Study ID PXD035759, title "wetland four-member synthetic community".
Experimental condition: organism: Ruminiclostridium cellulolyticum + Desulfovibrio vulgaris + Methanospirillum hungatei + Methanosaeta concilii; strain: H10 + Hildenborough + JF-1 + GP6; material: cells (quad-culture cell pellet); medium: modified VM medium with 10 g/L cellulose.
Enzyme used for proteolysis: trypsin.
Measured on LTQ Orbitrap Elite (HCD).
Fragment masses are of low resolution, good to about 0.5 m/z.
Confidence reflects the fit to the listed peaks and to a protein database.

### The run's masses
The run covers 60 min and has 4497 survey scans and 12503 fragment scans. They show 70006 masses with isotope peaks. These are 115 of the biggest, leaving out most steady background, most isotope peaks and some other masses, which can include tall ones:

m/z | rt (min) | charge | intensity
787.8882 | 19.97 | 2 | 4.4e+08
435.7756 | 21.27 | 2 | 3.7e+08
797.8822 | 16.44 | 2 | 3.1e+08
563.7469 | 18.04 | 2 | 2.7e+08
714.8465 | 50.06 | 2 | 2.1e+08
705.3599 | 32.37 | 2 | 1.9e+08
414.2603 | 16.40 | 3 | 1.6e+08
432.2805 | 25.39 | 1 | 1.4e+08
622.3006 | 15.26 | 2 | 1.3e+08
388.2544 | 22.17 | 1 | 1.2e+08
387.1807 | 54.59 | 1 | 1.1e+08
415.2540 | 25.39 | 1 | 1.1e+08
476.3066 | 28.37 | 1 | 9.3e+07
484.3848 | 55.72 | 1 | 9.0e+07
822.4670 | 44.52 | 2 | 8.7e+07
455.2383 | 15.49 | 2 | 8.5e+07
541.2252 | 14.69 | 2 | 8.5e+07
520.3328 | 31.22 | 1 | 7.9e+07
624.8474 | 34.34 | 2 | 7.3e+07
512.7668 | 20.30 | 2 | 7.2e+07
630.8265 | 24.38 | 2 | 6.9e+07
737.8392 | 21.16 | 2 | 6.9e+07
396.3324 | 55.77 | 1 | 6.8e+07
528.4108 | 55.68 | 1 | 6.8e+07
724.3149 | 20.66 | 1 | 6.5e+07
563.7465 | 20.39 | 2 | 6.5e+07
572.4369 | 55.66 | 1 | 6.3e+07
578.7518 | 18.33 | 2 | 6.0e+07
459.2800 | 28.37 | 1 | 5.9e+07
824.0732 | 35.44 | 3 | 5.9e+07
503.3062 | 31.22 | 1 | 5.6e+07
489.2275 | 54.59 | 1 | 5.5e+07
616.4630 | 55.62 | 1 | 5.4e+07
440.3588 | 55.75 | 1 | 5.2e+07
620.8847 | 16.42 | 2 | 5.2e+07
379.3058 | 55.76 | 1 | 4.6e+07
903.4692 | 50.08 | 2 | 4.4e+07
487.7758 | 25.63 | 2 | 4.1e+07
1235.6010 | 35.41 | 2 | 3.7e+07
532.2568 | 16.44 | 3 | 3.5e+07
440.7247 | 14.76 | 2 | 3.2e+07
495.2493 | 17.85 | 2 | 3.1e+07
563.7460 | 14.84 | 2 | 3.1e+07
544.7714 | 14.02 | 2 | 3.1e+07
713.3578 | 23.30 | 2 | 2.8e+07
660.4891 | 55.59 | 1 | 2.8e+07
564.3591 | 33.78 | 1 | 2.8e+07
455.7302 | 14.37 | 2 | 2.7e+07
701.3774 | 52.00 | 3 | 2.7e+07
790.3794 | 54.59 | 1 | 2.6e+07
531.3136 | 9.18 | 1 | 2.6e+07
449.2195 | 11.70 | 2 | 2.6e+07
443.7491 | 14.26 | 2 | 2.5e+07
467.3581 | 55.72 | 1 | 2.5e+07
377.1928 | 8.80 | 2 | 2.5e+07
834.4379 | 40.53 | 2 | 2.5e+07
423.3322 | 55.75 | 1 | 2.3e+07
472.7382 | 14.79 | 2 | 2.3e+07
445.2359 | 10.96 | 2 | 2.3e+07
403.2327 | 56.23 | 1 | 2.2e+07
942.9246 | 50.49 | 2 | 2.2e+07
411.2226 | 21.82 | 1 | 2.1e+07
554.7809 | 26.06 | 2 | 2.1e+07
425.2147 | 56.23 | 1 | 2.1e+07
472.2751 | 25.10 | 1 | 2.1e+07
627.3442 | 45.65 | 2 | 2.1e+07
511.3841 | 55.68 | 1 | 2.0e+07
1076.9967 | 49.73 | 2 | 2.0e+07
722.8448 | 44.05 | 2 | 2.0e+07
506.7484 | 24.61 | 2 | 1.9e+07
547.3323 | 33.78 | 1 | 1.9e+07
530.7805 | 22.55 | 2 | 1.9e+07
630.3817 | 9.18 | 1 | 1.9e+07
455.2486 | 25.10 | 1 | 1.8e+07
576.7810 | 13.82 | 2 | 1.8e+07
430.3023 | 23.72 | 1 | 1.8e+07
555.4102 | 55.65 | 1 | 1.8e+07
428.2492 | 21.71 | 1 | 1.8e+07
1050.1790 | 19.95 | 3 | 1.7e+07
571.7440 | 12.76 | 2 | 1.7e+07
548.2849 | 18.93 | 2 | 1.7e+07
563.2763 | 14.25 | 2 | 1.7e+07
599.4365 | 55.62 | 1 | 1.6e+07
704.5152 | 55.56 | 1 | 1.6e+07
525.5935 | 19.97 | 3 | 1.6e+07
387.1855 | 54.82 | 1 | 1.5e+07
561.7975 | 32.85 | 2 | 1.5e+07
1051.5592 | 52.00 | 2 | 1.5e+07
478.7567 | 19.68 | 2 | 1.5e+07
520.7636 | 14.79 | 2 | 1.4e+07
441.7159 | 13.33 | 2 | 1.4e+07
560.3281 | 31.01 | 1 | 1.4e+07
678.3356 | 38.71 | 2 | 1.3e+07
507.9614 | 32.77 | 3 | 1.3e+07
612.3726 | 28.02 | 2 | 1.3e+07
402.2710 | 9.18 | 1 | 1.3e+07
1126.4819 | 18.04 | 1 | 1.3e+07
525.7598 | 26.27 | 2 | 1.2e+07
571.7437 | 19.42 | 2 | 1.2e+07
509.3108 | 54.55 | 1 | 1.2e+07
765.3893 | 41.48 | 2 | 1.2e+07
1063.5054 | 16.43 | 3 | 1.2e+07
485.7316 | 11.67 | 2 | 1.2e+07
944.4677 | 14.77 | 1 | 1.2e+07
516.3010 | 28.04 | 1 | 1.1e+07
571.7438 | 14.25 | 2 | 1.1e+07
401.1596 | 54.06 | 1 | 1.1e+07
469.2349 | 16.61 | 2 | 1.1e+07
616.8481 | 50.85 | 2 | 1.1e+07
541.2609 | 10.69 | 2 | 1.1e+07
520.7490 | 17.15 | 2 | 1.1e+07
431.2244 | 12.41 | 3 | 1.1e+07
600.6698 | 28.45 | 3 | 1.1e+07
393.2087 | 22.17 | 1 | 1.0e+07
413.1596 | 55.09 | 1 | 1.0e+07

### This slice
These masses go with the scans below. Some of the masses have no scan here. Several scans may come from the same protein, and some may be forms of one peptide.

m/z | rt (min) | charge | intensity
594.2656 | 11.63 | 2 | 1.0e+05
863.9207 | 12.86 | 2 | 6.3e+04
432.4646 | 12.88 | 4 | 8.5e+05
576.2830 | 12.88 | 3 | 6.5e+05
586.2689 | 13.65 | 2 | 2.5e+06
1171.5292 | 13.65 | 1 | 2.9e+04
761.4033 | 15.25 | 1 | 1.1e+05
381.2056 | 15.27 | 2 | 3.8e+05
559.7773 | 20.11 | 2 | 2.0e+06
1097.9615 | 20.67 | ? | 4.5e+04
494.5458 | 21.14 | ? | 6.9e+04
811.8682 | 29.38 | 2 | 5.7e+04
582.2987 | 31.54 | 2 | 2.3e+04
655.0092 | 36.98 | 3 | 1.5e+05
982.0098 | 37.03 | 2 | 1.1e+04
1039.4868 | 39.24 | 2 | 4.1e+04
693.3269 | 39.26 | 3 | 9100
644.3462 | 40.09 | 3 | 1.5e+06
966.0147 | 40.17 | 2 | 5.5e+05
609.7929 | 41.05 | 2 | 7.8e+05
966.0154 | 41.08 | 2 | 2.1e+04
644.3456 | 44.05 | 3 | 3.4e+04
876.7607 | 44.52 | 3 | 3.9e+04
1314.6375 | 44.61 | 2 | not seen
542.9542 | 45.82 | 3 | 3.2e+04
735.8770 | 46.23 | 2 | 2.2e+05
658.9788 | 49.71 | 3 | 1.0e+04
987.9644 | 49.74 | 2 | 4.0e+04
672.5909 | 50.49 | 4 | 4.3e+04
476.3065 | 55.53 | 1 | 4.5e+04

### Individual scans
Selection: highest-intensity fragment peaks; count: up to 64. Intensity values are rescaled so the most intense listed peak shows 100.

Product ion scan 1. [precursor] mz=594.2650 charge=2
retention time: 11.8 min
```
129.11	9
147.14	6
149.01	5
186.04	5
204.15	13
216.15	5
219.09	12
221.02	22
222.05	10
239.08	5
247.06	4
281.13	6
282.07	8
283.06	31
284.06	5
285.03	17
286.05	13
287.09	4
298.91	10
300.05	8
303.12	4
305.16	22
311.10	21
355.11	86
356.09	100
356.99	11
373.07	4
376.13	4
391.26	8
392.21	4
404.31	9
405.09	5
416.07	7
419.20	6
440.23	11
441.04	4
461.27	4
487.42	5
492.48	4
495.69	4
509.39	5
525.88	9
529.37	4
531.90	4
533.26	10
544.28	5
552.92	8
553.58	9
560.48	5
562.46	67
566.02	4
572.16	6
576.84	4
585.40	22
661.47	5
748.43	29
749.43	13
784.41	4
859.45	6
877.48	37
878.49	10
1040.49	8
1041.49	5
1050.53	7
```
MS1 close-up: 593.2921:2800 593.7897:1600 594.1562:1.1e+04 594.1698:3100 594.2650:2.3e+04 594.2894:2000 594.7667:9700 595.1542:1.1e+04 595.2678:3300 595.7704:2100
Annotated peaks: 129.11 y1-H2O, 147.14 y1, 204.15 y2, 283.06 a2, 305.16 y3, 311.10 b2, 404.31 y4, 440.23 b3, 441.04 b3 isotope, 533.26 y5, 585.40 precursor-H2O++, 661.47 y6, 748.43 y7, 749.43 y7 isotope, 784.41 b6, 859.45 y8-H2O, 877.48 y8, 878.49 y8 isotope, 1040.49 y9, 1041.49 b9
Best hit: M[Oxidation]YESQEVTGK (0.99)

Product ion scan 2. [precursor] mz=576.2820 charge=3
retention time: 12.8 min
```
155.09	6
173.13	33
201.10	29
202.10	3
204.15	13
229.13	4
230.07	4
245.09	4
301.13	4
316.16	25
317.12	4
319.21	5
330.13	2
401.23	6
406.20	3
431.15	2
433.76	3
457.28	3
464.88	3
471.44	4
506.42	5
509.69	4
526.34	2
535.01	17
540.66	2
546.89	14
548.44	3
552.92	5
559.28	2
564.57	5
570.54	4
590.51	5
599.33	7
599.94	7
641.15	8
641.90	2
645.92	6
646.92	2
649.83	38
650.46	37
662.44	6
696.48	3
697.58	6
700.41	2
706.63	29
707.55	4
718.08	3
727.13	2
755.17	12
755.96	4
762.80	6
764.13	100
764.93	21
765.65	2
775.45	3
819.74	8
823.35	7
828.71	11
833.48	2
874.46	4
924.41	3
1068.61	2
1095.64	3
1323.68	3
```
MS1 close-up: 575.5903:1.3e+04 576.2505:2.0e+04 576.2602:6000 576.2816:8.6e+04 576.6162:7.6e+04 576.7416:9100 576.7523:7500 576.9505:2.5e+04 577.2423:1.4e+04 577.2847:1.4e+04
Annotated peaks: 173.13 a2, 201.10 b2, 204.15 y2, 301.13 y3-H2O, 316.16 b3, 319.21 y3, 406.20 y4, 506.42 y9++, 535.01 y10++, 546.89 y15-H2O+++, 599.33 y11++, 649.83 y12++, 706.63 y13++, 755.17 y14-H2O++, 764.13 y14++, 775.45 y7, 828.71 y15++, 874.46 y8, 1068.61 y10
Best hit: AEDITEGHVNRVSDGK (0.99)

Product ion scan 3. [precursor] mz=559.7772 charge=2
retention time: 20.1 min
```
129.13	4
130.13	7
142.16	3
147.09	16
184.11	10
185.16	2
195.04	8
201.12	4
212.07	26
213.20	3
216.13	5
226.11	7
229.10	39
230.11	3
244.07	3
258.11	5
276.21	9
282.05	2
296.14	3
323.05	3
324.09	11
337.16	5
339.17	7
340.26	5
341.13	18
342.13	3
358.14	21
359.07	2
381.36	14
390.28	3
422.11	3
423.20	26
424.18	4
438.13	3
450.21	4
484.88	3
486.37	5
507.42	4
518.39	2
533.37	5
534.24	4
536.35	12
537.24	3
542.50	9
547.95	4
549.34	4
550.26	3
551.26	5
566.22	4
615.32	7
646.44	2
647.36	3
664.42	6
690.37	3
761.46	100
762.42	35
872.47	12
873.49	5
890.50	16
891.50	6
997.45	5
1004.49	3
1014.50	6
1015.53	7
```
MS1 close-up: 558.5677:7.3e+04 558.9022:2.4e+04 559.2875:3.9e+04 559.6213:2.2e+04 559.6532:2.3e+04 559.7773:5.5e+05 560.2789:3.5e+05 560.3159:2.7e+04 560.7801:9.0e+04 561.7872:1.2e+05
Annotated peaks: 129.13 y1-H2O, 130.13 y1-NH3, 147.09 y1, 201.12 a2, 212.07 b2-NH3, 229.10 b2, 258.11 y2-H2O, 276.21 y2, 341.13 b3-NH3, 358.14 b3, 359.07 b3 isotope, 381.36 y6++, 423.20 y3, 424.18 y3 isotope, 438.13 b4-NH3, 518.39 y4-H2O, 536.35 y4, 537.24 y4 isotope, 566.22 b5-NH3, 646.44 y5-H2O, 647.36 y5-NH3, 664.42 y5, 761.46 y6, 762.42 y6 isotope, 872.47 y7-H2O, 890.50 y7, 891.50 y7 isotope, 1004.49 y8
Best hit: NNEPQIFEK (0.99)

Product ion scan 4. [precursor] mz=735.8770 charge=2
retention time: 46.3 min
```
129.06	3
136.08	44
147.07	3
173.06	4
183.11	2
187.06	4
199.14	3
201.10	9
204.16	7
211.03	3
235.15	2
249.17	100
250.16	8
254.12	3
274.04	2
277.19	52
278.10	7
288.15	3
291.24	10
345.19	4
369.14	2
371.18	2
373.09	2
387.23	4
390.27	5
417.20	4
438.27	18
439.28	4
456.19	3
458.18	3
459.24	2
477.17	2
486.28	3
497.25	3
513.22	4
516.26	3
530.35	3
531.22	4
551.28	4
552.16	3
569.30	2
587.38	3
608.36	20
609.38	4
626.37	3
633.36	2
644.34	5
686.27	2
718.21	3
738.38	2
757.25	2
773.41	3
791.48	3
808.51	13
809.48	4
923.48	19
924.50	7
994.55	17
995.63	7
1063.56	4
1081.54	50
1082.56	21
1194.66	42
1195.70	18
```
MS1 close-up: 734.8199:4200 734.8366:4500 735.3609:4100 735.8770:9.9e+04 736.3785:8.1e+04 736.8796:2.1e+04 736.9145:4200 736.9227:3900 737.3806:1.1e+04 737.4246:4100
Annotated peaks: 129.06 y1-H2O, 147.07 y1, 187.06 y2-NH3, 204.16 y2, 249.17 a2, 277.19 b2, 291.24 y3, 390.27 b3, 438.27 y4, 439.28 y4 isotope, 477.17 b4, 530.35 b5-H2O, 551.28 y5, 608.36 y6, 609.38 y6 isotope, 791.48 y8-NH3, 808.51 y8, 809.48 y8 isotope, 923.48 y9, 924.50 y9 isotope, 994.55 y10, 995.63 y10 isotope, 1063.56 y11-H2O, 1081.54 y11, 1082.56 y11 isotope, 1194.66 y12, 1195.70 y12 isotope
Best hit: YIISADAEGLFSGK (0.99)

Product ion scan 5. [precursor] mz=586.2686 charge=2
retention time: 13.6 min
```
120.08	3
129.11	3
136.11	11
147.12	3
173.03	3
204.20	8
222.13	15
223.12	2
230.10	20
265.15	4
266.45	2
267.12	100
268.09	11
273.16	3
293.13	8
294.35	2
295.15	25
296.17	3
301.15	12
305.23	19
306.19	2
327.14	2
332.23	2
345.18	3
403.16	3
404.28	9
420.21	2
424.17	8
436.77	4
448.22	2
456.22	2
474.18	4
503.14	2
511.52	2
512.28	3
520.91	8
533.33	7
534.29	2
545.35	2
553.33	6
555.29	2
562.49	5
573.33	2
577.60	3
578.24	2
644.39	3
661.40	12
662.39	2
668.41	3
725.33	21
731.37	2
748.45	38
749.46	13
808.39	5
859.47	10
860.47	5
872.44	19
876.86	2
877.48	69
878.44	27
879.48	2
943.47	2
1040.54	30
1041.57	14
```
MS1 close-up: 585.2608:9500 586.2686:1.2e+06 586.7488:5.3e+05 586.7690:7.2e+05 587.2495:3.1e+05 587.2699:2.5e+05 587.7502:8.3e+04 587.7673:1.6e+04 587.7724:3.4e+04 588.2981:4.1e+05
Relative to scan 1, this peptide measures about 15.99 Da lighter. Recurring here: scan 1's y2, y3, y4, y5, y6, y7, y8 and y9. Shifted by that mass: that scan's b2 to 295.15, b3 to 424.17.
Annotated peaks: 129.11 y1-H2O, 136.11 imm(Y), 147.12 y1, 204.20 y2, 267.12 a2, 295.15 b2, 305.23 y3, 404.28 y4, 424.17 b3, 520.91 y9++, 533.33 y5, 534.29 y5 isotope, 644.39 y6-NH3, 661.40 y6, 662.39 y6 isotope, 731.37 y7-NH3, 748.45 y7, 749.46 y7 isotope, 859.47 y8-H2O, 877.48 y8, 878.44 y8 isotope, 1040.54 y9, 1041.57 y9 isotope
Best hit: MYESQEVTGK (0.99)

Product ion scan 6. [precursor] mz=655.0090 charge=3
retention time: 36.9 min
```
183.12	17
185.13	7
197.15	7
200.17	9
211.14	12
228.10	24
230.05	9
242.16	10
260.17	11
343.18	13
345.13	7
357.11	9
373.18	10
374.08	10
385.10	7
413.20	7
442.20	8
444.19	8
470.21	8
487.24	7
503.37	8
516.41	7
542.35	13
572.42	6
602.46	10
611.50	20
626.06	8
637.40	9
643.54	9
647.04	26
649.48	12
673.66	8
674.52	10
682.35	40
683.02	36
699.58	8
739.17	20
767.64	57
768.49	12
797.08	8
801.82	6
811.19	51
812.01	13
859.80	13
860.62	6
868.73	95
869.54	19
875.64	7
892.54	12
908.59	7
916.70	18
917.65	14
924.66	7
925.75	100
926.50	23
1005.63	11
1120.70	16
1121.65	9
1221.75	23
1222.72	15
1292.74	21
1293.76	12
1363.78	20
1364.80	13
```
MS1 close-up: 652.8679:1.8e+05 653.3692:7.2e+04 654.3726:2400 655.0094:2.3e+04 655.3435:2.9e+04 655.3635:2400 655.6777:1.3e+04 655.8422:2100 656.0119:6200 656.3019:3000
Annotated peaks: 200.17 a2, 211.14 b2-NH3, 228.10 b2, 242.16 y2-H2O, 260.17 y2, 343.18 b3, 470.21 b5-NH3, 487.24 b5, 503.37 y8++, 516.41 y4, 572.42 a6, 602.46 y10-H2O++, 611.50 y10++, 647.04 y11++, 674.52 y6, 682.35 y12++, 739.17 y13++, 767.64 y14++, 811.19 y15++, 868.73 y16++, 875.64 y7-NH3, 892.54 y7, 916.70 y17-H2O++, 925.75 y17++, 1005.63 y8, 1120.70 y9, 1121.65 y9 isotope, 1221.75 y10, 1222.72 y10 isotope, 1292.74 y11, 1293.76 y11 isotope, 1363.78 y12, 1364.80 y12 isotope
Best hit: INDSGLAATDLW[Dioxidation]SAQKIK (0.90)

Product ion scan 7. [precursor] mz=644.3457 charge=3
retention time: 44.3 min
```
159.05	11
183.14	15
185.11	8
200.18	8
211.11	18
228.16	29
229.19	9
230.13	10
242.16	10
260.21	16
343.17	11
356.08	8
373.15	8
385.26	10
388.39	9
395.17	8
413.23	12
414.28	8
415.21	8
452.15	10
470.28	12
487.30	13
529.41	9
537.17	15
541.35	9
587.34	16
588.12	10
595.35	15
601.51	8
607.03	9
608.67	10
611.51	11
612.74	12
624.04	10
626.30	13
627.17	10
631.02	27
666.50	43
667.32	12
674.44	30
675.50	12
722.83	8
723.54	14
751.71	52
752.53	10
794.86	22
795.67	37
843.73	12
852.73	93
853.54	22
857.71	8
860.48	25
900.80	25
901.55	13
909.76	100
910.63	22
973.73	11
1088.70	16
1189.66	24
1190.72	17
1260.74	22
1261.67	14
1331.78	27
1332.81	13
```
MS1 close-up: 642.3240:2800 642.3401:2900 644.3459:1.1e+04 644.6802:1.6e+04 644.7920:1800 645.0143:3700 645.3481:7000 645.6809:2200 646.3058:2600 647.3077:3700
Compared with scan 6, the neutral mass is about 31.99 Da lighter. The peaks in common include that scan's b2, b3, y2 and y6. Shifted by that mass, divided by the ion's charge: that scan's y7 to 860.48, y8 to 973.73, y9 to 1088.70, y10 to 1189.66, y10++ to 595.35.
Annotated peaks: 159.05 imm(W), 200.18 a2, 211.11 b2-NH3, 228.16 b2, 242.16 y2-H2O, 260.21 y2, 343.17 b3, 388.39 y3, 413.23 b4-NH3 or b9-H2O++, 487.30 b5 or y8++, 587.34 y5, 595.35 y10++, 631.02 y11++, 666.50 y12++, 674.44 y6, 675.50 y6 isotope, 722.83 y13++, 751.71 y14++, 794.86 y15++, 852.73 y16++, 860.48 y7, 909.76 y17++, 973.73 y8, 1088.70 y9, 1189.66 y10, 1190.72 y10 isotope, 1260.74 y11, 1261.67 y11 isotope, 1331.78 y12, 1332.81 y12 isotope
Best hit: INDSGLAATDLWSAQKIK (0.99)

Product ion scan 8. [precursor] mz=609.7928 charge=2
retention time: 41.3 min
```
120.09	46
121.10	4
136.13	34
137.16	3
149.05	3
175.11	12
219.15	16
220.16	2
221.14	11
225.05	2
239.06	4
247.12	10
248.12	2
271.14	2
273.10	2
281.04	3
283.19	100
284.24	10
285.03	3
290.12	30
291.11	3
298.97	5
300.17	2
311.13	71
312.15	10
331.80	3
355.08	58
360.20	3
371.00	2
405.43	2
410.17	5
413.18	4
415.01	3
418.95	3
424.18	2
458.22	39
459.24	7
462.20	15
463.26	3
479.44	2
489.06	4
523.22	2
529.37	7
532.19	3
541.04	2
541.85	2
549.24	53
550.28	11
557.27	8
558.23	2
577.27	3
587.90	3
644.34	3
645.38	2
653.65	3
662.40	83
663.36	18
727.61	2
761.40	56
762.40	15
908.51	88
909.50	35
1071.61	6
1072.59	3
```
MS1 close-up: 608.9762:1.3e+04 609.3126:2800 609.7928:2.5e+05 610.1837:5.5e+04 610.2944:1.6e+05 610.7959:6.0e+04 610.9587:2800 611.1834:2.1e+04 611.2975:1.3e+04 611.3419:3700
Annotated peaks: 136.13 imm(Y), 175.11 y1, 273.10 y2-NH3, 283.19 a2, 290.12 y2, 311.13 b2, 331.80 y6++, 458.22 b3, 459.24 b3 isotope, 462.20 y4, 463.26 y4 isotope, 529.37 a4, 532.19 y5-NH3, 549.24 y5, 550.28 y5 isotope, 557.27 b4, 558.23 b4 isotope, 644.34 y6-H2O, 662.40 y6, 663.36 y6 isotope, 761.40 y7, 762.40 y7 isotope, 908.51 y8, 909.50 y8 isotope, 1071.61 y9, 1072.59 y9 isotope
Best hit: FYFVISGDDR (0.99)

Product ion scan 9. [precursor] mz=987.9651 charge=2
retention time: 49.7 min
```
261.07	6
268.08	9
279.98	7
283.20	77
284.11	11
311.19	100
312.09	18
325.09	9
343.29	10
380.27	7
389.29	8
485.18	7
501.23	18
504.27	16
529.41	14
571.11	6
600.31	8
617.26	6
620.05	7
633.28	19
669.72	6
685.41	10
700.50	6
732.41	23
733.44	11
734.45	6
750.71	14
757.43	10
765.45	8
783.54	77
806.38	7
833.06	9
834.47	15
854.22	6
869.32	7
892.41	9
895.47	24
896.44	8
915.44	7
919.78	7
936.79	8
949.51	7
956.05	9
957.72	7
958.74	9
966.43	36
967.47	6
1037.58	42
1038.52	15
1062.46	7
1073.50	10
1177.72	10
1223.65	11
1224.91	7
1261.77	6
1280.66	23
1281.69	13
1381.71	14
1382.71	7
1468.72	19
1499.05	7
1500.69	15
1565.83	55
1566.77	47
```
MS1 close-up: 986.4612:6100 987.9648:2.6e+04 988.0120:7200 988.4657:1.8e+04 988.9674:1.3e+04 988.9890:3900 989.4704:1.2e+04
Annotated peaks: 261.07 y2, 283.20 a2, 311.19 b2, 389.29 y3, 504.27 y4, 633.28 y5, 732.41 y6, 733.44 y6 isotope, 783.54 y14++, 833.06 y15++, 895.47 y7, 896.44 y7 isotope, 949.51 y8-NH3, 966.43 y8, 967.47 y8 isotope, 1037.58 y9, 1038.52 y9 isotope, 1062.46 b10-H2O, 1223.65 y10, 1280.66 y11, 1281.69 y11 isotope, 1381.71 y12, 1382.71 y12 isotope, 1468.72 y13, 1565.83 y14, 1566.77 y14 isotope
Best hit: FYVPSTGWAAYVEDQNK (0.99)

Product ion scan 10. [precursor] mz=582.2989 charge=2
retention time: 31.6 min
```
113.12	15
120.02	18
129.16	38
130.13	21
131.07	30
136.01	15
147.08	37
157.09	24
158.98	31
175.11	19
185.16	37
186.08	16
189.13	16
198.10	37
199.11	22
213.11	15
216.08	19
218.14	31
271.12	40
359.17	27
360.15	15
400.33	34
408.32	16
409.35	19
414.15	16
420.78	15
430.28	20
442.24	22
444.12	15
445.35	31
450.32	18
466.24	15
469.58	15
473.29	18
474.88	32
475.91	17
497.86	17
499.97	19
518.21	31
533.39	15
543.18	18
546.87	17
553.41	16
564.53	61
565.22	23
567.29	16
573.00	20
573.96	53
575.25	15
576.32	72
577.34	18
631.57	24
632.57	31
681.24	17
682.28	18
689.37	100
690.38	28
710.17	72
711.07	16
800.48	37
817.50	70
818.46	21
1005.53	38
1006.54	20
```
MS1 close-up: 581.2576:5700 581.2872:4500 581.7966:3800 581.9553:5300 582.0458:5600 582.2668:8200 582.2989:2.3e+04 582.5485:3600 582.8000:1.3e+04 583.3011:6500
Annotated peaks: 129.16 y1-H2O, 131.07 a2, 147.08 y1, 158.98 b2, 198.10 b3-H2O, 216.08 b3, 218.14 y2, 409.35 y7++, 445.35 y4, 474.88 y8++, 546.87 y10++, 576.32 y5, 577.34 y5 isotope, 689.37 y6, 690.38 y6 isotope, 817.50 y7, 818.46 y7 isotope, 1005.53 y9, 1006.54 y9 isotope
Best hit: ASGMQLMNIAK (0.99)

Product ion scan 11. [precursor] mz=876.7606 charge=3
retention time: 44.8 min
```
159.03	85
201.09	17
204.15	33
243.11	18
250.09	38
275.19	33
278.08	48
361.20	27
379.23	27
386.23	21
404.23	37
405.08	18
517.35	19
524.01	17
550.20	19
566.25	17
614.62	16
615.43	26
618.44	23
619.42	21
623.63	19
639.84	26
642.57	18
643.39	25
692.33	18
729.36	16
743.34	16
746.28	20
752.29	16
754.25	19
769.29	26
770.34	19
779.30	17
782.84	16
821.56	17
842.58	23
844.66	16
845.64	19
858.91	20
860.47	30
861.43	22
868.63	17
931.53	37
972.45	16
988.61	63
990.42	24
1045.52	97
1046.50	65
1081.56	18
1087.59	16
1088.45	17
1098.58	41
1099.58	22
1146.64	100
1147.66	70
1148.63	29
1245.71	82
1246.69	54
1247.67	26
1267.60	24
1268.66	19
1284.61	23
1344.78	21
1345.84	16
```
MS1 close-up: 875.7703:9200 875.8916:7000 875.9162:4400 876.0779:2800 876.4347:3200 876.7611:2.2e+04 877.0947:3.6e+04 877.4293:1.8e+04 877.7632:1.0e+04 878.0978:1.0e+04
Annotated peaks: 159.03 imm(W), 204.15 y2, 250.09 a2, 275.19 y3, 278.08 b2, 361.20 b3-H2O, 379.23 b3, 386.23 y4-H2O, 404.23 y4, 517.35 y5, 618.44 y6, 623.63 y13++, 729.36 y7-NH3, 752.29 b6-NH3, 769.29 b6, 860.47 y8, 931.53 y9, 988.61 y10, 1045.52 y11, 1046.50 y11 isotope, 1081.56 b9-NH3, 1098.58 b9, 1099.58 b9 isotope, 1146.64 y12, 1147.66 y12 isotope, 1245.71 y13, 1246.69 y13 isotope, 1267.60 b10-NH3, 1268.66 b10-NH3 isotope, 1284.61 b10, 1344.78 y14, 1345.84 y14 isotope
Best hit: NYTYNLSNQWVVTGGANQTIEAGK (0.99)

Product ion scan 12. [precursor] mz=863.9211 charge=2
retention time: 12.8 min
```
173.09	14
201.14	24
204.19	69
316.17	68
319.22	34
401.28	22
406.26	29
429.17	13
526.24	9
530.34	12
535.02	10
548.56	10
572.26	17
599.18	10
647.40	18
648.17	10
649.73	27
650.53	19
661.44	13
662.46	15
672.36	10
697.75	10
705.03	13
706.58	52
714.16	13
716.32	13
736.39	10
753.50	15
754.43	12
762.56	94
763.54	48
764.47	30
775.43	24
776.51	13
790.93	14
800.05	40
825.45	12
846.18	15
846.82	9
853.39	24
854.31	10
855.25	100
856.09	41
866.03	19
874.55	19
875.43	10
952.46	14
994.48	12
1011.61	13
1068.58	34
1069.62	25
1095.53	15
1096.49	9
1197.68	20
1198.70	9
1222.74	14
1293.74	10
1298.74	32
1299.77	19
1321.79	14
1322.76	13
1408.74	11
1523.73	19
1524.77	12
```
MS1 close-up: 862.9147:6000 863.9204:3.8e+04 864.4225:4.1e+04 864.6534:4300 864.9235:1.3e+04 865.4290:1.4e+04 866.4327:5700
The same neutral mass as scan 2, in a different charge state and at about the same time. Shared peaks include that scan's y2, y3, y4, y7, y8, y10, y10++ and y13++.
Annotated peaks: 173.09 a2, 201.14 b2, 204.19 y2, 316.17 b3, 319.22 y3, 401.28 a4, 406.26 y4, 429.17 b4, 530.34 b5, 535.02 y10++, 661.44 y6, 705.03 b13++, 706.58 y13++, 716.32 b7, 762.56 b14++, 775.43 y7, 776.51 y7 isotope, 790.93 b15++, 825.45 a8, 853.39 b8, 854.31 b8 isotope, 855.25 precursor-H2O++, 874.55 y8, 875.43 y8 isotope, 952.46 b9, 1011.61 y9, 1068.58 y10, 1069.62 y10 isotope, 1197.68 y11, 1198.70 y11 isotope, 1222.74 b11, 1293.74 a12, 1298.74 y12, 1299.77 y12 isotope, 1321.79 b12, 1322.76 b12 isotope, 1408.74 b13, 1523.73 b14, 1524.77 b14 isotope
Best hit: AEDITEGHVNRVSDGK (0.99)

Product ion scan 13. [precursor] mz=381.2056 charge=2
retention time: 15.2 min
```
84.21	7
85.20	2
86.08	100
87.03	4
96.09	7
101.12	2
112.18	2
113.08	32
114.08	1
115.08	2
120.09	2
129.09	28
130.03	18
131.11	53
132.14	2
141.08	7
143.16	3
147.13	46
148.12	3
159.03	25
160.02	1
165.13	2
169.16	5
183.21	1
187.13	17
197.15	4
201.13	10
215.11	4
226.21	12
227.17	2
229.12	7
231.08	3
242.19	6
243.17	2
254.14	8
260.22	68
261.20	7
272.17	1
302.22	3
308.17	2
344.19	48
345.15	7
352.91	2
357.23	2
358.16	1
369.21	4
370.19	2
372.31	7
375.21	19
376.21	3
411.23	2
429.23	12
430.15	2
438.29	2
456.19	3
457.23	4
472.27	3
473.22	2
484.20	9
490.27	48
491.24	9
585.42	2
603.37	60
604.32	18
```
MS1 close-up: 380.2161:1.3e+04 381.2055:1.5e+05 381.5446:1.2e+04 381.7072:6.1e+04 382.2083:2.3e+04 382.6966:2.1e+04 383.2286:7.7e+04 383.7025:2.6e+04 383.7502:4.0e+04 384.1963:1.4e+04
Annotated peaks: 86.08 imm(L/I), 129.09 y1-H2O, 131.11 a2, 141.08 b2-H2O, 147.13 y1, 159.03 b2, 242.19 y2-H2O, 254.14 b3-H2O, 260.22 y2, 302.22 y5++, 357.23 y3-H2O, 369.21 b4-H2O, 375.21 y3, 376.21 y3 isotope, 472.27 y4-H2O, 484.20 b5-H2O, 490.27 y4, 491.24 y4 isotope, 603.37 y5, 604.32 y5 isotope
Best hit: GTLDDIK (0.99)

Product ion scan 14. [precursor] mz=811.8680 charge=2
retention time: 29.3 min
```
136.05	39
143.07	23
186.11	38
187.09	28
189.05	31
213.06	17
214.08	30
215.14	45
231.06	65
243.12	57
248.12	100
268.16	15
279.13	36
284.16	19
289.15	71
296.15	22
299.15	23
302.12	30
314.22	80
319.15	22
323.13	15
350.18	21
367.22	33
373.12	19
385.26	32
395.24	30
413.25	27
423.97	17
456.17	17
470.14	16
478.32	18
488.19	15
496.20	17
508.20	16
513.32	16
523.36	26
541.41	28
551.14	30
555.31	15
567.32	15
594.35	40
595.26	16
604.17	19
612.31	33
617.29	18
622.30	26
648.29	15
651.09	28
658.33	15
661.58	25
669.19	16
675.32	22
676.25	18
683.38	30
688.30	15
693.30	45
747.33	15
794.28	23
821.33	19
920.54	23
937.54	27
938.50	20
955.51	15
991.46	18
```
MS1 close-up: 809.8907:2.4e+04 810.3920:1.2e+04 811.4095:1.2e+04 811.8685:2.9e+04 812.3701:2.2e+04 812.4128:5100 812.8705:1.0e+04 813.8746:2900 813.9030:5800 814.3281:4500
Annotated peaks: 136.05 imm(Y), 215.14 a2, 243.12 b2, 248.12 y2, 296.15 b3-H2O, 302.12 y3-NH3, 314.22 b3, 319.15 y3, 373.12 y4-NH3, 385.26 a4, 395.24 b4-H2O, 413.25 b4, 488.19 y5-NH3, 513.32 a5, 523.36 b5-H2O, 541.41 b5, 594.35 b6-H2O, 612.31 b6, 683.38 b7, 937.54 b10-H2O, 955.51 b10
Best hit: ELAVQAANGTYDAAND (0.99)

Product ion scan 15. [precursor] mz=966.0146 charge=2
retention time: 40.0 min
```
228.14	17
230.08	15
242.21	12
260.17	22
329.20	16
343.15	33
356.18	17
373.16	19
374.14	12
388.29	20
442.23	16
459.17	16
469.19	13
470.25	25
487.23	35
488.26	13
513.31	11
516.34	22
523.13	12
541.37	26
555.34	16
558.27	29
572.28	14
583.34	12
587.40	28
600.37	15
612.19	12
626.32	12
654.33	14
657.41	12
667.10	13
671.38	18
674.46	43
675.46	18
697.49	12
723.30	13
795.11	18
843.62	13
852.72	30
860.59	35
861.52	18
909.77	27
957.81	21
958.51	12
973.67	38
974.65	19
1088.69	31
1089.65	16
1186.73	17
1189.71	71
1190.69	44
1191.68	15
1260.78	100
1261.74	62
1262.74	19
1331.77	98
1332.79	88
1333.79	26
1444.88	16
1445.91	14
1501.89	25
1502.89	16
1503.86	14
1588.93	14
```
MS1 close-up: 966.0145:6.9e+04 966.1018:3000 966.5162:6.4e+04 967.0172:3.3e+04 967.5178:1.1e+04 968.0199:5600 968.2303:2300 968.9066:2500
Same neutral mass as scan 7, at another charge, but 4 min earlier. The peaks in common include that scan's y8, y9, y10, y11, y12, y15++, y16++ and y17++.
Annotated peaks: 228.14 b2, 242.21 y2-H2O, 260.17 y2, 343.15 b3, 388.29 y3, 459.17 a5, 469.19 b5-H2O, 470.25 b5-NH3, 487.23 b5, 488.26 b5 isotope, 516.34 y4, 572.28 a6, 583.34 b6-NH3, 587.40 y5, 600.37 b6, 654.33 b7-NH3, 657.41 y6-NH3 or y12-H2O++, 671.38 b7, 674.46 y6, 675.46 y6 isotope, 795.11 y15++, 852.72 y16++, 860.59 y7, 861.52 y7 isotope, 909.77 y17++, 958.51 b10, 973.67 y8, 974.65 y8 isotope, 1088.69 y9, 1089.65 y9 isotope, 1189.71 y10, 1190.69 y10 isotope, 1260.78 y11, 1261.74 y11 isotope, 1331.77 y12, 1332.79 y12 isotope, 1444.88 y13, 1445.91 y13 isotope, 1501.89 y14, 1502.89 y14 isotope, 1588.93 y15
Best hit: INDSGLAATDLWSAQKIK (0.99)

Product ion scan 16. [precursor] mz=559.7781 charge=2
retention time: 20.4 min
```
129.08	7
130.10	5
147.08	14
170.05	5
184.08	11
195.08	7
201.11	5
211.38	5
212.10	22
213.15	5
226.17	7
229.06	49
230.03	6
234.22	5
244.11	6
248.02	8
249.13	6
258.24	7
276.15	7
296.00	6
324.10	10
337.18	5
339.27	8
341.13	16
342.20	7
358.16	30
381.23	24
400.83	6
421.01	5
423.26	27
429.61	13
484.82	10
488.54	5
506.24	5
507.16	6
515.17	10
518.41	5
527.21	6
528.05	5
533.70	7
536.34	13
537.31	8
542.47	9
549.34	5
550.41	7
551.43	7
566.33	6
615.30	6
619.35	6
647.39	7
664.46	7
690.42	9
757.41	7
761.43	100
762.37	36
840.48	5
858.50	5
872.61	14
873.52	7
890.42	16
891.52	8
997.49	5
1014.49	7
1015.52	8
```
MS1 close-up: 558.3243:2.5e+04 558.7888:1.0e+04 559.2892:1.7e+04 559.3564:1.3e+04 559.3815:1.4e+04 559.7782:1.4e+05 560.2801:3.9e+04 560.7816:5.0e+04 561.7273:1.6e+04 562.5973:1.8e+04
Same precursor as scan 3 and at about the same time. Shared peaks include that scan's y1, y2, y3, y4, y5, y6, y6++ and y7.
Annotated peaks: 129.08 y1-H2O, 147.08 y1, 201.11 a2, 212.10 b2-NH3, 229.06 b2, 258.24 y2-H2O, 276.15 y2, 341.13 b3-NH3, 358.16 b3, 381.23 y6++, 423.26 y3, 536.34 y4, 647.39 y5-NH3, 664.46 y5, 761.43 y6, 762.37 y6 isotope, 890.42 y7, 891.52 y7 isotope
Best hit: NNEPQIFEK (0.99)

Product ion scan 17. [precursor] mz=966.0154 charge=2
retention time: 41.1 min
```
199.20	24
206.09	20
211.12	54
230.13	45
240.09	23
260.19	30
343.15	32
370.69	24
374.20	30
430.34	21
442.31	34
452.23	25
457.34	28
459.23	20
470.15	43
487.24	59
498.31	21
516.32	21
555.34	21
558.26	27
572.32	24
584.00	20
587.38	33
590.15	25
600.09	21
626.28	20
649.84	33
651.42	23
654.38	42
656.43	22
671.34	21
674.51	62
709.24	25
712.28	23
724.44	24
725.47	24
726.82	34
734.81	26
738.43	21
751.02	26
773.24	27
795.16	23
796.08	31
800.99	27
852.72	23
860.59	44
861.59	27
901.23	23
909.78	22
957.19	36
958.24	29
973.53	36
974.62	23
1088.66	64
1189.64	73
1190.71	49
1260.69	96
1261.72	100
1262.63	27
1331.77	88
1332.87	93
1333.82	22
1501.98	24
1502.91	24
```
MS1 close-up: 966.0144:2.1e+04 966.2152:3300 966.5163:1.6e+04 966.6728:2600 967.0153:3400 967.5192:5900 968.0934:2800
The same neutral mass as scan 7, in a different charge state, but 3 min earlier. The peaks in common include that scan's y8, y9, y10, y11, y12, y15++, y16++ and y17++.
Annotated peaks: 211.12 b2-NH3, 260.19 y2, 343.15 b3, 430.34 b4, 459.23 a5, 470.15 b5-NH3, 487.24 b5, 498.31 y4-H2O, 516.32 y4, 572.32 a6, 587.38 y5, 654.38 b7-NH3, 656.43 y6-H2O, 671.34 b7, 674.51 y6, 724.44 b8-H2O, 795.16 y15++, 852.72 y16++, 860.59 y7, 861.59 y7 isotope, 909.78 y17++, 957.19 precursor-H2O++, 973.53 y8, 974.62 y8 isotope, 1088.66 y9, 1189.64 y10, 1190.71 y10 isotope, 1260.69 y11, 1331.77 y12, 1501.98 y14, 1502.91 y14 isotope
Best hit: INDSGLAATDLWSAQKIK (0.99)

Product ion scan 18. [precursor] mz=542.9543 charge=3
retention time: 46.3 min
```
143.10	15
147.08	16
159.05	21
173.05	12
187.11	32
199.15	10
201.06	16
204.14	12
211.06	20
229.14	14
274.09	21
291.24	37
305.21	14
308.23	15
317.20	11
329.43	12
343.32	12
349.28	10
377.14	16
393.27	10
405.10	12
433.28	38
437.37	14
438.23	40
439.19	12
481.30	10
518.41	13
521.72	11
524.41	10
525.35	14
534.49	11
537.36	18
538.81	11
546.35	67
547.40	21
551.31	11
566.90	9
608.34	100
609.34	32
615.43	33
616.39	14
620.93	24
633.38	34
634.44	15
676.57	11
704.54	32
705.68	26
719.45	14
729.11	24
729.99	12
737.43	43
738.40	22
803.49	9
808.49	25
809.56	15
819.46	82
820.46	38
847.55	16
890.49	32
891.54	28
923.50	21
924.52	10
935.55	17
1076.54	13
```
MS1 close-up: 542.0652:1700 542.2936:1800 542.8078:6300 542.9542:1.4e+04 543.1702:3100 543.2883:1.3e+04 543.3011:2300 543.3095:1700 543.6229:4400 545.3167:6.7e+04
Relative to scan 4, the neutral mass is about 156.10 Da heavier. Shared peaks include that scan's y1, y2, y3, y4, y5, y6, y8 and y9. Shifted by that mass: that scan's b2 to 433.28 (b3 here), b3 to 546.35 (b4 here), b4 to 633.38 (b5 here).
Annotated peaks: 147.08 y1, 187.11 y2-NH3, 204.14 y2, 291.24 y3, 317.20 b5++, 433.28 b3, 438.23 y4, 439.19 y4 isotope, 518.41 a4, 538.81 b10++, 546.35 b4, 547.40 b4 isotope, 551.31 y5, 608.34 y6, 609.34 y6 isotope, 615.43 b5-H2O, 633.38 b5, 634.44 b5 isotope, 704.54 b6, 737.43 y7, 738.40 y7 isotope, 808.49 y8, 809.56 y8 isotope, 819.46 b7, 820.46 b7 isotope, 890.49 b8, 923.50 y9, 924.52 y9 isotope, 1076.54 b10
Best hit: RYIISADAEGLFSGK (0.99)

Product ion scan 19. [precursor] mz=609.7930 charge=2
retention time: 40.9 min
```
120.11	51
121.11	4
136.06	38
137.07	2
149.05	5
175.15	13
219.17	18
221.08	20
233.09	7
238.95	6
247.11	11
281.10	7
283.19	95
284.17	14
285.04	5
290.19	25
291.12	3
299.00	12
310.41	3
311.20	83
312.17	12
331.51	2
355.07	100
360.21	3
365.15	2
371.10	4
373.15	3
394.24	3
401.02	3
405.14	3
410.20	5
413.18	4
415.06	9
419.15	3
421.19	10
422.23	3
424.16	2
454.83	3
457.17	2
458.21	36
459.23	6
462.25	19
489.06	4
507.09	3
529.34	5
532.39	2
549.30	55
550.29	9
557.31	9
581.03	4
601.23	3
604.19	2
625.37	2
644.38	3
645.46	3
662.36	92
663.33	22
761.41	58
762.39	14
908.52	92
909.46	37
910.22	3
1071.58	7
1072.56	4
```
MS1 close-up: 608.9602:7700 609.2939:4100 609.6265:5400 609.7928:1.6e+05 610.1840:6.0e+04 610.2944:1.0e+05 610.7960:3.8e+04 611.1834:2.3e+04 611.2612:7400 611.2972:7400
Same precursor as scan 8 and at about the same time. The peaks in common include that scan's y1, y2, y4, y5, y6, y7, y8 and y9.
Annotated peaks: 136.06 imm(Y), 175.15 y1, 283.19 a2, 290.19 y2, 311.20 b2, 405.14 y3, 454.83 y8++, 458.21 b3, 459.23 b3 isotope, 462.25 y4, 529.34 a4, 549.30 y5, 550.29 y5 isotope, 557.31 b4, 644.38 y6-H2O, 662.36 y6, 663.33 y6 isotope, 761.41 y7, 762.39 y7 isotope, 908.52 y8, 909.46 y8 isotope, 1071.58 y9, 1072.56 y9 isotope
Best hit: FYFVISGDDR (0.99)

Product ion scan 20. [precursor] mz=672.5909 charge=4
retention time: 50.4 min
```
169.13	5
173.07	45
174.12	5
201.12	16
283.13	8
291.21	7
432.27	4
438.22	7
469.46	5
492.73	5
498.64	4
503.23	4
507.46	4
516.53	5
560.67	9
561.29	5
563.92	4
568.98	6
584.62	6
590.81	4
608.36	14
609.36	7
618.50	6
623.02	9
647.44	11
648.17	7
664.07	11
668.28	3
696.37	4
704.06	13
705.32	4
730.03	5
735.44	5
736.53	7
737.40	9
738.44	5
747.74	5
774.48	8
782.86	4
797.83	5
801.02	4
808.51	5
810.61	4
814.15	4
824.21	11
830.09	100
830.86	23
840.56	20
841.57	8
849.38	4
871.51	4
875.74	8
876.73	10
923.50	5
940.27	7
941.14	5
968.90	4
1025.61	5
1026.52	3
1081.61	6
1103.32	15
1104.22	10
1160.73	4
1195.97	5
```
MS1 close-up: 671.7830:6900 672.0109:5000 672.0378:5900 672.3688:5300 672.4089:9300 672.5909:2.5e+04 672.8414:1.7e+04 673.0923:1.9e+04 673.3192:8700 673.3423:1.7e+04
Compared with scan 18, the neutral mass is about 1060.49 Da heavier. Recurring here: scan 18's y3, y4, y6, y7, y8 and y9.
Annotated peaks: 173.07 a2, 201.12 b2, 291.21 y3, 438.22 y4, 608.36 y6, 737.40 y7, 808.51 y8, 814.15 y15++, 830.09 y23+++, 871.51 y16++, 923.50 y9, 1081.61 y11, 1103.32 y20++
Best hit: TVPANPQTHDRYIISADAEGLFSGK (0.99)

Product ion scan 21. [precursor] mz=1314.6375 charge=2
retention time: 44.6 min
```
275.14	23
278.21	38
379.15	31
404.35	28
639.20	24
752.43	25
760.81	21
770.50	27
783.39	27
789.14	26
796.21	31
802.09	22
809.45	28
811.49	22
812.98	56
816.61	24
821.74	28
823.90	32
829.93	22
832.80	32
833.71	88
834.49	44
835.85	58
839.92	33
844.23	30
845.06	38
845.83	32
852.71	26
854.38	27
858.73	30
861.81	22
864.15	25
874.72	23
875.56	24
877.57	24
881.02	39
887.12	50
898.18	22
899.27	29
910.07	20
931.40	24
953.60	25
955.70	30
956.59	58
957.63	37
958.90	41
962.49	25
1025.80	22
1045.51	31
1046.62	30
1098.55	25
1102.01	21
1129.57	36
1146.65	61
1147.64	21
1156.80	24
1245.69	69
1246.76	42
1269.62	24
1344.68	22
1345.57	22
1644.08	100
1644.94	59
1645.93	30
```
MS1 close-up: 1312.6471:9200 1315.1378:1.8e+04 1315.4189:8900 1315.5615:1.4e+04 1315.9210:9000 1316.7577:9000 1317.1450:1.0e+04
Same neutral mass as scan 11, in a different charge state and at about the same time. Recurring here: scan 11's b9, y3, y4, y9, y11, y12, y13 and y14.
Annotated peaks: 275.14 y3, 278.21 b2, 379.15 b3, 404.35 y4, 639.20 b5-NH3, 752.43 b6-NH3, 829.93 y16++, 887.12 y17++, 931.40 y9, 1045.51 y11, 1098.55 b9, 1146.65 y12, 1147.64 y12 isotope, 1245.69 y13, 1246.76 y13 isotope, 1344.68 y14, 1345.57 y14 isotope
Best hit: NYTYNLSNQWVVTGGANQTIEAGK (0.99)

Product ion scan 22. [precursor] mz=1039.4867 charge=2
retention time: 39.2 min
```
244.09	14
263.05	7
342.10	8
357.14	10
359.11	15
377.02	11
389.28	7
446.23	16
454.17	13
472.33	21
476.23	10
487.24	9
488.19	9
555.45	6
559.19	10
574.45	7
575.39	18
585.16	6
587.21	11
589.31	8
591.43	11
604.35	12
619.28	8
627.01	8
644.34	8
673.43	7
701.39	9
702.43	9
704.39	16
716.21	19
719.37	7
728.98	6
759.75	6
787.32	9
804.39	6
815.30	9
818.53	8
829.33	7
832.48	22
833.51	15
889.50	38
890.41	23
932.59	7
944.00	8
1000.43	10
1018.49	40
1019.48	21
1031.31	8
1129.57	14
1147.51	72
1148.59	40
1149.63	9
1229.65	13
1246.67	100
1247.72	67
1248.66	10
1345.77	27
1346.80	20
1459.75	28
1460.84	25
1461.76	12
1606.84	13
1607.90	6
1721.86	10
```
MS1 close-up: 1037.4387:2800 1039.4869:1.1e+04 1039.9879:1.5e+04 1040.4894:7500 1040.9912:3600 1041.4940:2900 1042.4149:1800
Annotated peaks: 357.14 b3, 389.28 y3, 446.23 y4, 454.17 b4-H2O, 472.33 b4, 574.45 y10++, 575.39 y5, 591.43 a5, 619.28 b5, 673.43 y12++, 704.39 y6, 716.21 b6-NH3, 804.39 a7, 832.48 y7 or b7, 889.50 y8, 890.41 y8 isotope, 1018.49 y9, 1019.48 y9 isotope, 1031.31 precursor-NH3++, 1129.57 y10-H2O, 1147.51 y10, 1148.59 y10 isotope, 1229.65 y11-NH3 or b11-NH3, 1246.67 y11, 1247.72 y11 isotope, 1345.77 y12, 1346.80 y12 isotope, 1459.75 y13, 1460.84 y13 isotope, 1606.84 y14, 1607.90 y14 isotope, 1721.86 y15
Best hit: LDQDFNVVEEGQEEGLTR (0.99)

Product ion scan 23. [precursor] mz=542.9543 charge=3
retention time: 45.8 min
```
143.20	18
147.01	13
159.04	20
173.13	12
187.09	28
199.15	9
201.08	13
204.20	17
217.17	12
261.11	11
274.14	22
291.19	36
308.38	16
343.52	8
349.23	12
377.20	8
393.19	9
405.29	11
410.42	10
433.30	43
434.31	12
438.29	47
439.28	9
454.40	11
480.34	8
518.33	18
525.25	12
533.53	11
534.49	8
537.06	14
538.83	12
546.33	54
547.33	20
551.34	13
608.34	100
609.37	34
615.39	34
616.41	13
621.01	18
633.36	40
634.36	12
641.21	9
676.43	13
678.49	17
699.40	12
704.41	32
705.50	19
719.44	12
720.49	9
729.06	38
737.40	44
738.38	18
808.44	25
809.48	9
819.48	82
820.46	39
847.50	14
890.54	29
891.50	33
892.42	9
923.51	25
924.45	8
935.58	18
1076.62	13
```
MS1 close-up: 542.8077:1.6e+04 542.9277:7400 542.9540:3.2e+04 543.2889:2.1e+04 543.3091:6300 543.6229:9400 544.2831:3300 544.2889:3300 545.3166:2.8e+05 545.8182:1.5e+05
Same precursor as scan 18 and at about the same time. Shared peaks include scan 18's y2, y3, y4, y5, y6, y7, y8 and y9.
Annotated peaks: 147.01 y1, 187.09 y2-NH3, 204.20 y2, 217.17 b3++, 274.14 y3-NH3 or b4++, 291.19 y3, 410.42 b7++, 433.30 b3, 434.31 b3 isotope, 438.29 y4, 439.28 y4 isotope, 518.33 a4, 537.06 precursor-H2O+++, 538.83 b10++, 546.33 b4, 547.33 b4 isotope, 551.34 y5, 608.34 y6, 609.37 y6 isotope, 615.39 b5-H2O, 633.36 b5, 634.36 b5 isotope, 676.43 a6, 704.41 b6, 719.44 y7-H2O, 737.40 y7, 738.38 y7 isotope, 808.44 y8, 809.48 y8 isotope, 819.48 b7, 820.46 b7 isotope, 890.54 b8, 923.51 y9, 924.45 y9 isotope, 1076.62 b10
Best hit: RYIISADAEGLFSGK (0.99)

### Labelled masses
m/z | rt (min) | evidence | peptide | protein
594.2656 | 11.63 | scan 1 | M[Oxidation]YESQEVTGK | xylB
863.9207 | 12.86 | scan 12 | AEDITEGHVNRVSDGK | Major tropism determinant N-terminal domain-containing protein (B8HZV4)
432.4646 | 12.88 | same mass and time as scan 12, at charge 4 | AEDITEGHVNRVSDGK | Major tropism determinant N-terminal domain-containing protein (B8HZV4)
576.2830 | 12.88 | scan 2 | AEDITEGHVNRVSDGK | Major tropism determinant N-terminal domain-containing protein (B8HZV4)
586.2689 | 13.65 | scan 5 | MYESQEVTGK | xylB
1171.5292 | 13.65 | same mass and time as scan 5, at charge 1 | MYESQEVTGK | xylB
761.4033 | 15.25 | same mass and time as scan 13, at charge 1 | GTLDDIK | Major tropism determinant N-terminal domain-containing protein (B8HZV4)
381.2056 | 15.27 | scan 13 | GTLDDIK | Major tropism determinant N-terminal domain-containing protein (B8HZV4)
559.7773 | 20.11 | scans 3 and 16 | NNEPQIFEK | xylB
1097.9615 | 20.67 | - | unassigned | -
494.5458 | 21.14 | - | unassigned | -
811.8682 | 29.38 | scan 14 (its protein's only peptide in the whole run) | ELAVQAANGTYDAAND | Flagellin (B8I4D6) (rests on one peptide)
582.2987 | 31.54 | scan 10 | ASGMQLMNIAK | xylB
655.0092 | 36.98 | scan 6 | INDSGLAATDLW[Dioxidation]SAQKIK | Major tropism determinant N-terminal domain-containing protein (B8HZV4)
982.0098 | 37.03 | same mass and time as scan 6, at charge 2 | INDSGLAATDLW[Dioxidation]SAQKIK | Major tropism determinant N-terminal domain-containing protein (B8HZV4)
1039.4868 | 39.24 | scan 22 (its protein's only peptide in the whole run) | LDQDFNVVEEGQEEGLTR | Outer-membrane lipoprotein carrier protein (Q72BG8) (rests on one peptide)
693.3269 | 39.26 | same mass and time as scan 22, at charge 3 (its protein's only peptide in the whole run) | LDQDFNVVEEGQEEGLTR | Outer-membrane lipoprotein carrier protein (Q72BG8) (rests on one peptide)
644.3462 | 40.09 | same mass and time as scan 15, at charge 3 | INDSGLAATDLWSAQKIK | Major tropism determinant N-terminal domain-containing protein (B8HZV4)
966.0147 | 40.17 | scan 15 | INDSGLAATDLWSAQKIK | Major tropism determinant N-terminal domain-containing protein (B8HZV4)
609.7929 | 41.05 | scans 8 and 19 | FYFVISGDDR | Major tropism determinant N-terminal domain-containing protein (B8HZV4)
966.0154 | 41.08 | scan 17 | INDSGLAATDLWSAQKIK | Major tropism determinant N-terminal domain-containing protein (B8HZV4)
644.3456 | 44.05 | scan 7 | INDSGLAATDLWSAQKIK | Major tropism determinant N-terminal domain-containing protein (B8HZV4)
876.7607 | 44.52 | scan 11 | NYTYNLSNQWVVTGGANQTIEAGK | Major tropism determinant N-terminal domain-containing protein (B8HZV4)
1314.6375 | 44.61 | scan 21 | NYTYNLSNQWVVTGGANQTIEAGK | Major tropism determinant N-terminal domain-containing protein (B8HZV4)
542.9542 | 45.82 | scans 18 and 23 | RYIISADAEGLFSGK | Major tropism determinant N-terminal domain-containing protein (B8HZV4)
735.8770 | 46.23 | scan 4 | YIISADAEGLFSGK | Major tropism determinant N-terminal domain-containing protein (B8HZV4)
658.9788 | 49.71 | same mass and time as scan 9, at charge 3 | FYVPSTGWAAYVEDQNK | Major tropism determinant N-terminal domain-containing protein (B8HZV4)
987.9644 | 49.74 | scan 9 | FYVPSTGWAAYVEDQNK | Major tropism determinant N-terminal domain-containing protein (B8HZV4)
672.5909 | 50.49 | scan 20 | TVPANPQTHDRYIISADAEGLFSGK | Major tropism determinant N-terminal domain-containing protein (B8HZV4)
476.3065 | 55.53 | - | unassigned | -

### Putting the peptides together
- Scans 1, 3, 5, 10 and 16: 3 peptides of Xylulose kinase (xylB, B8I1T4). These scans cover residues 143-151, 177-187 and 208-217 of its 509 residues.
- Scans 2, 4, 6, 7, 8, 9, 11, 12, 13, 15, 17, 18, 19, 20, 21 and 23: 9 peptides of Major tropism determinant N-terminal domain-containing protein (Ccel_1095, B8HZV4). These scans cover residues 66-75, 99-105, 115-130, 151-168, 191-215 and 229-269 of its 341 residues.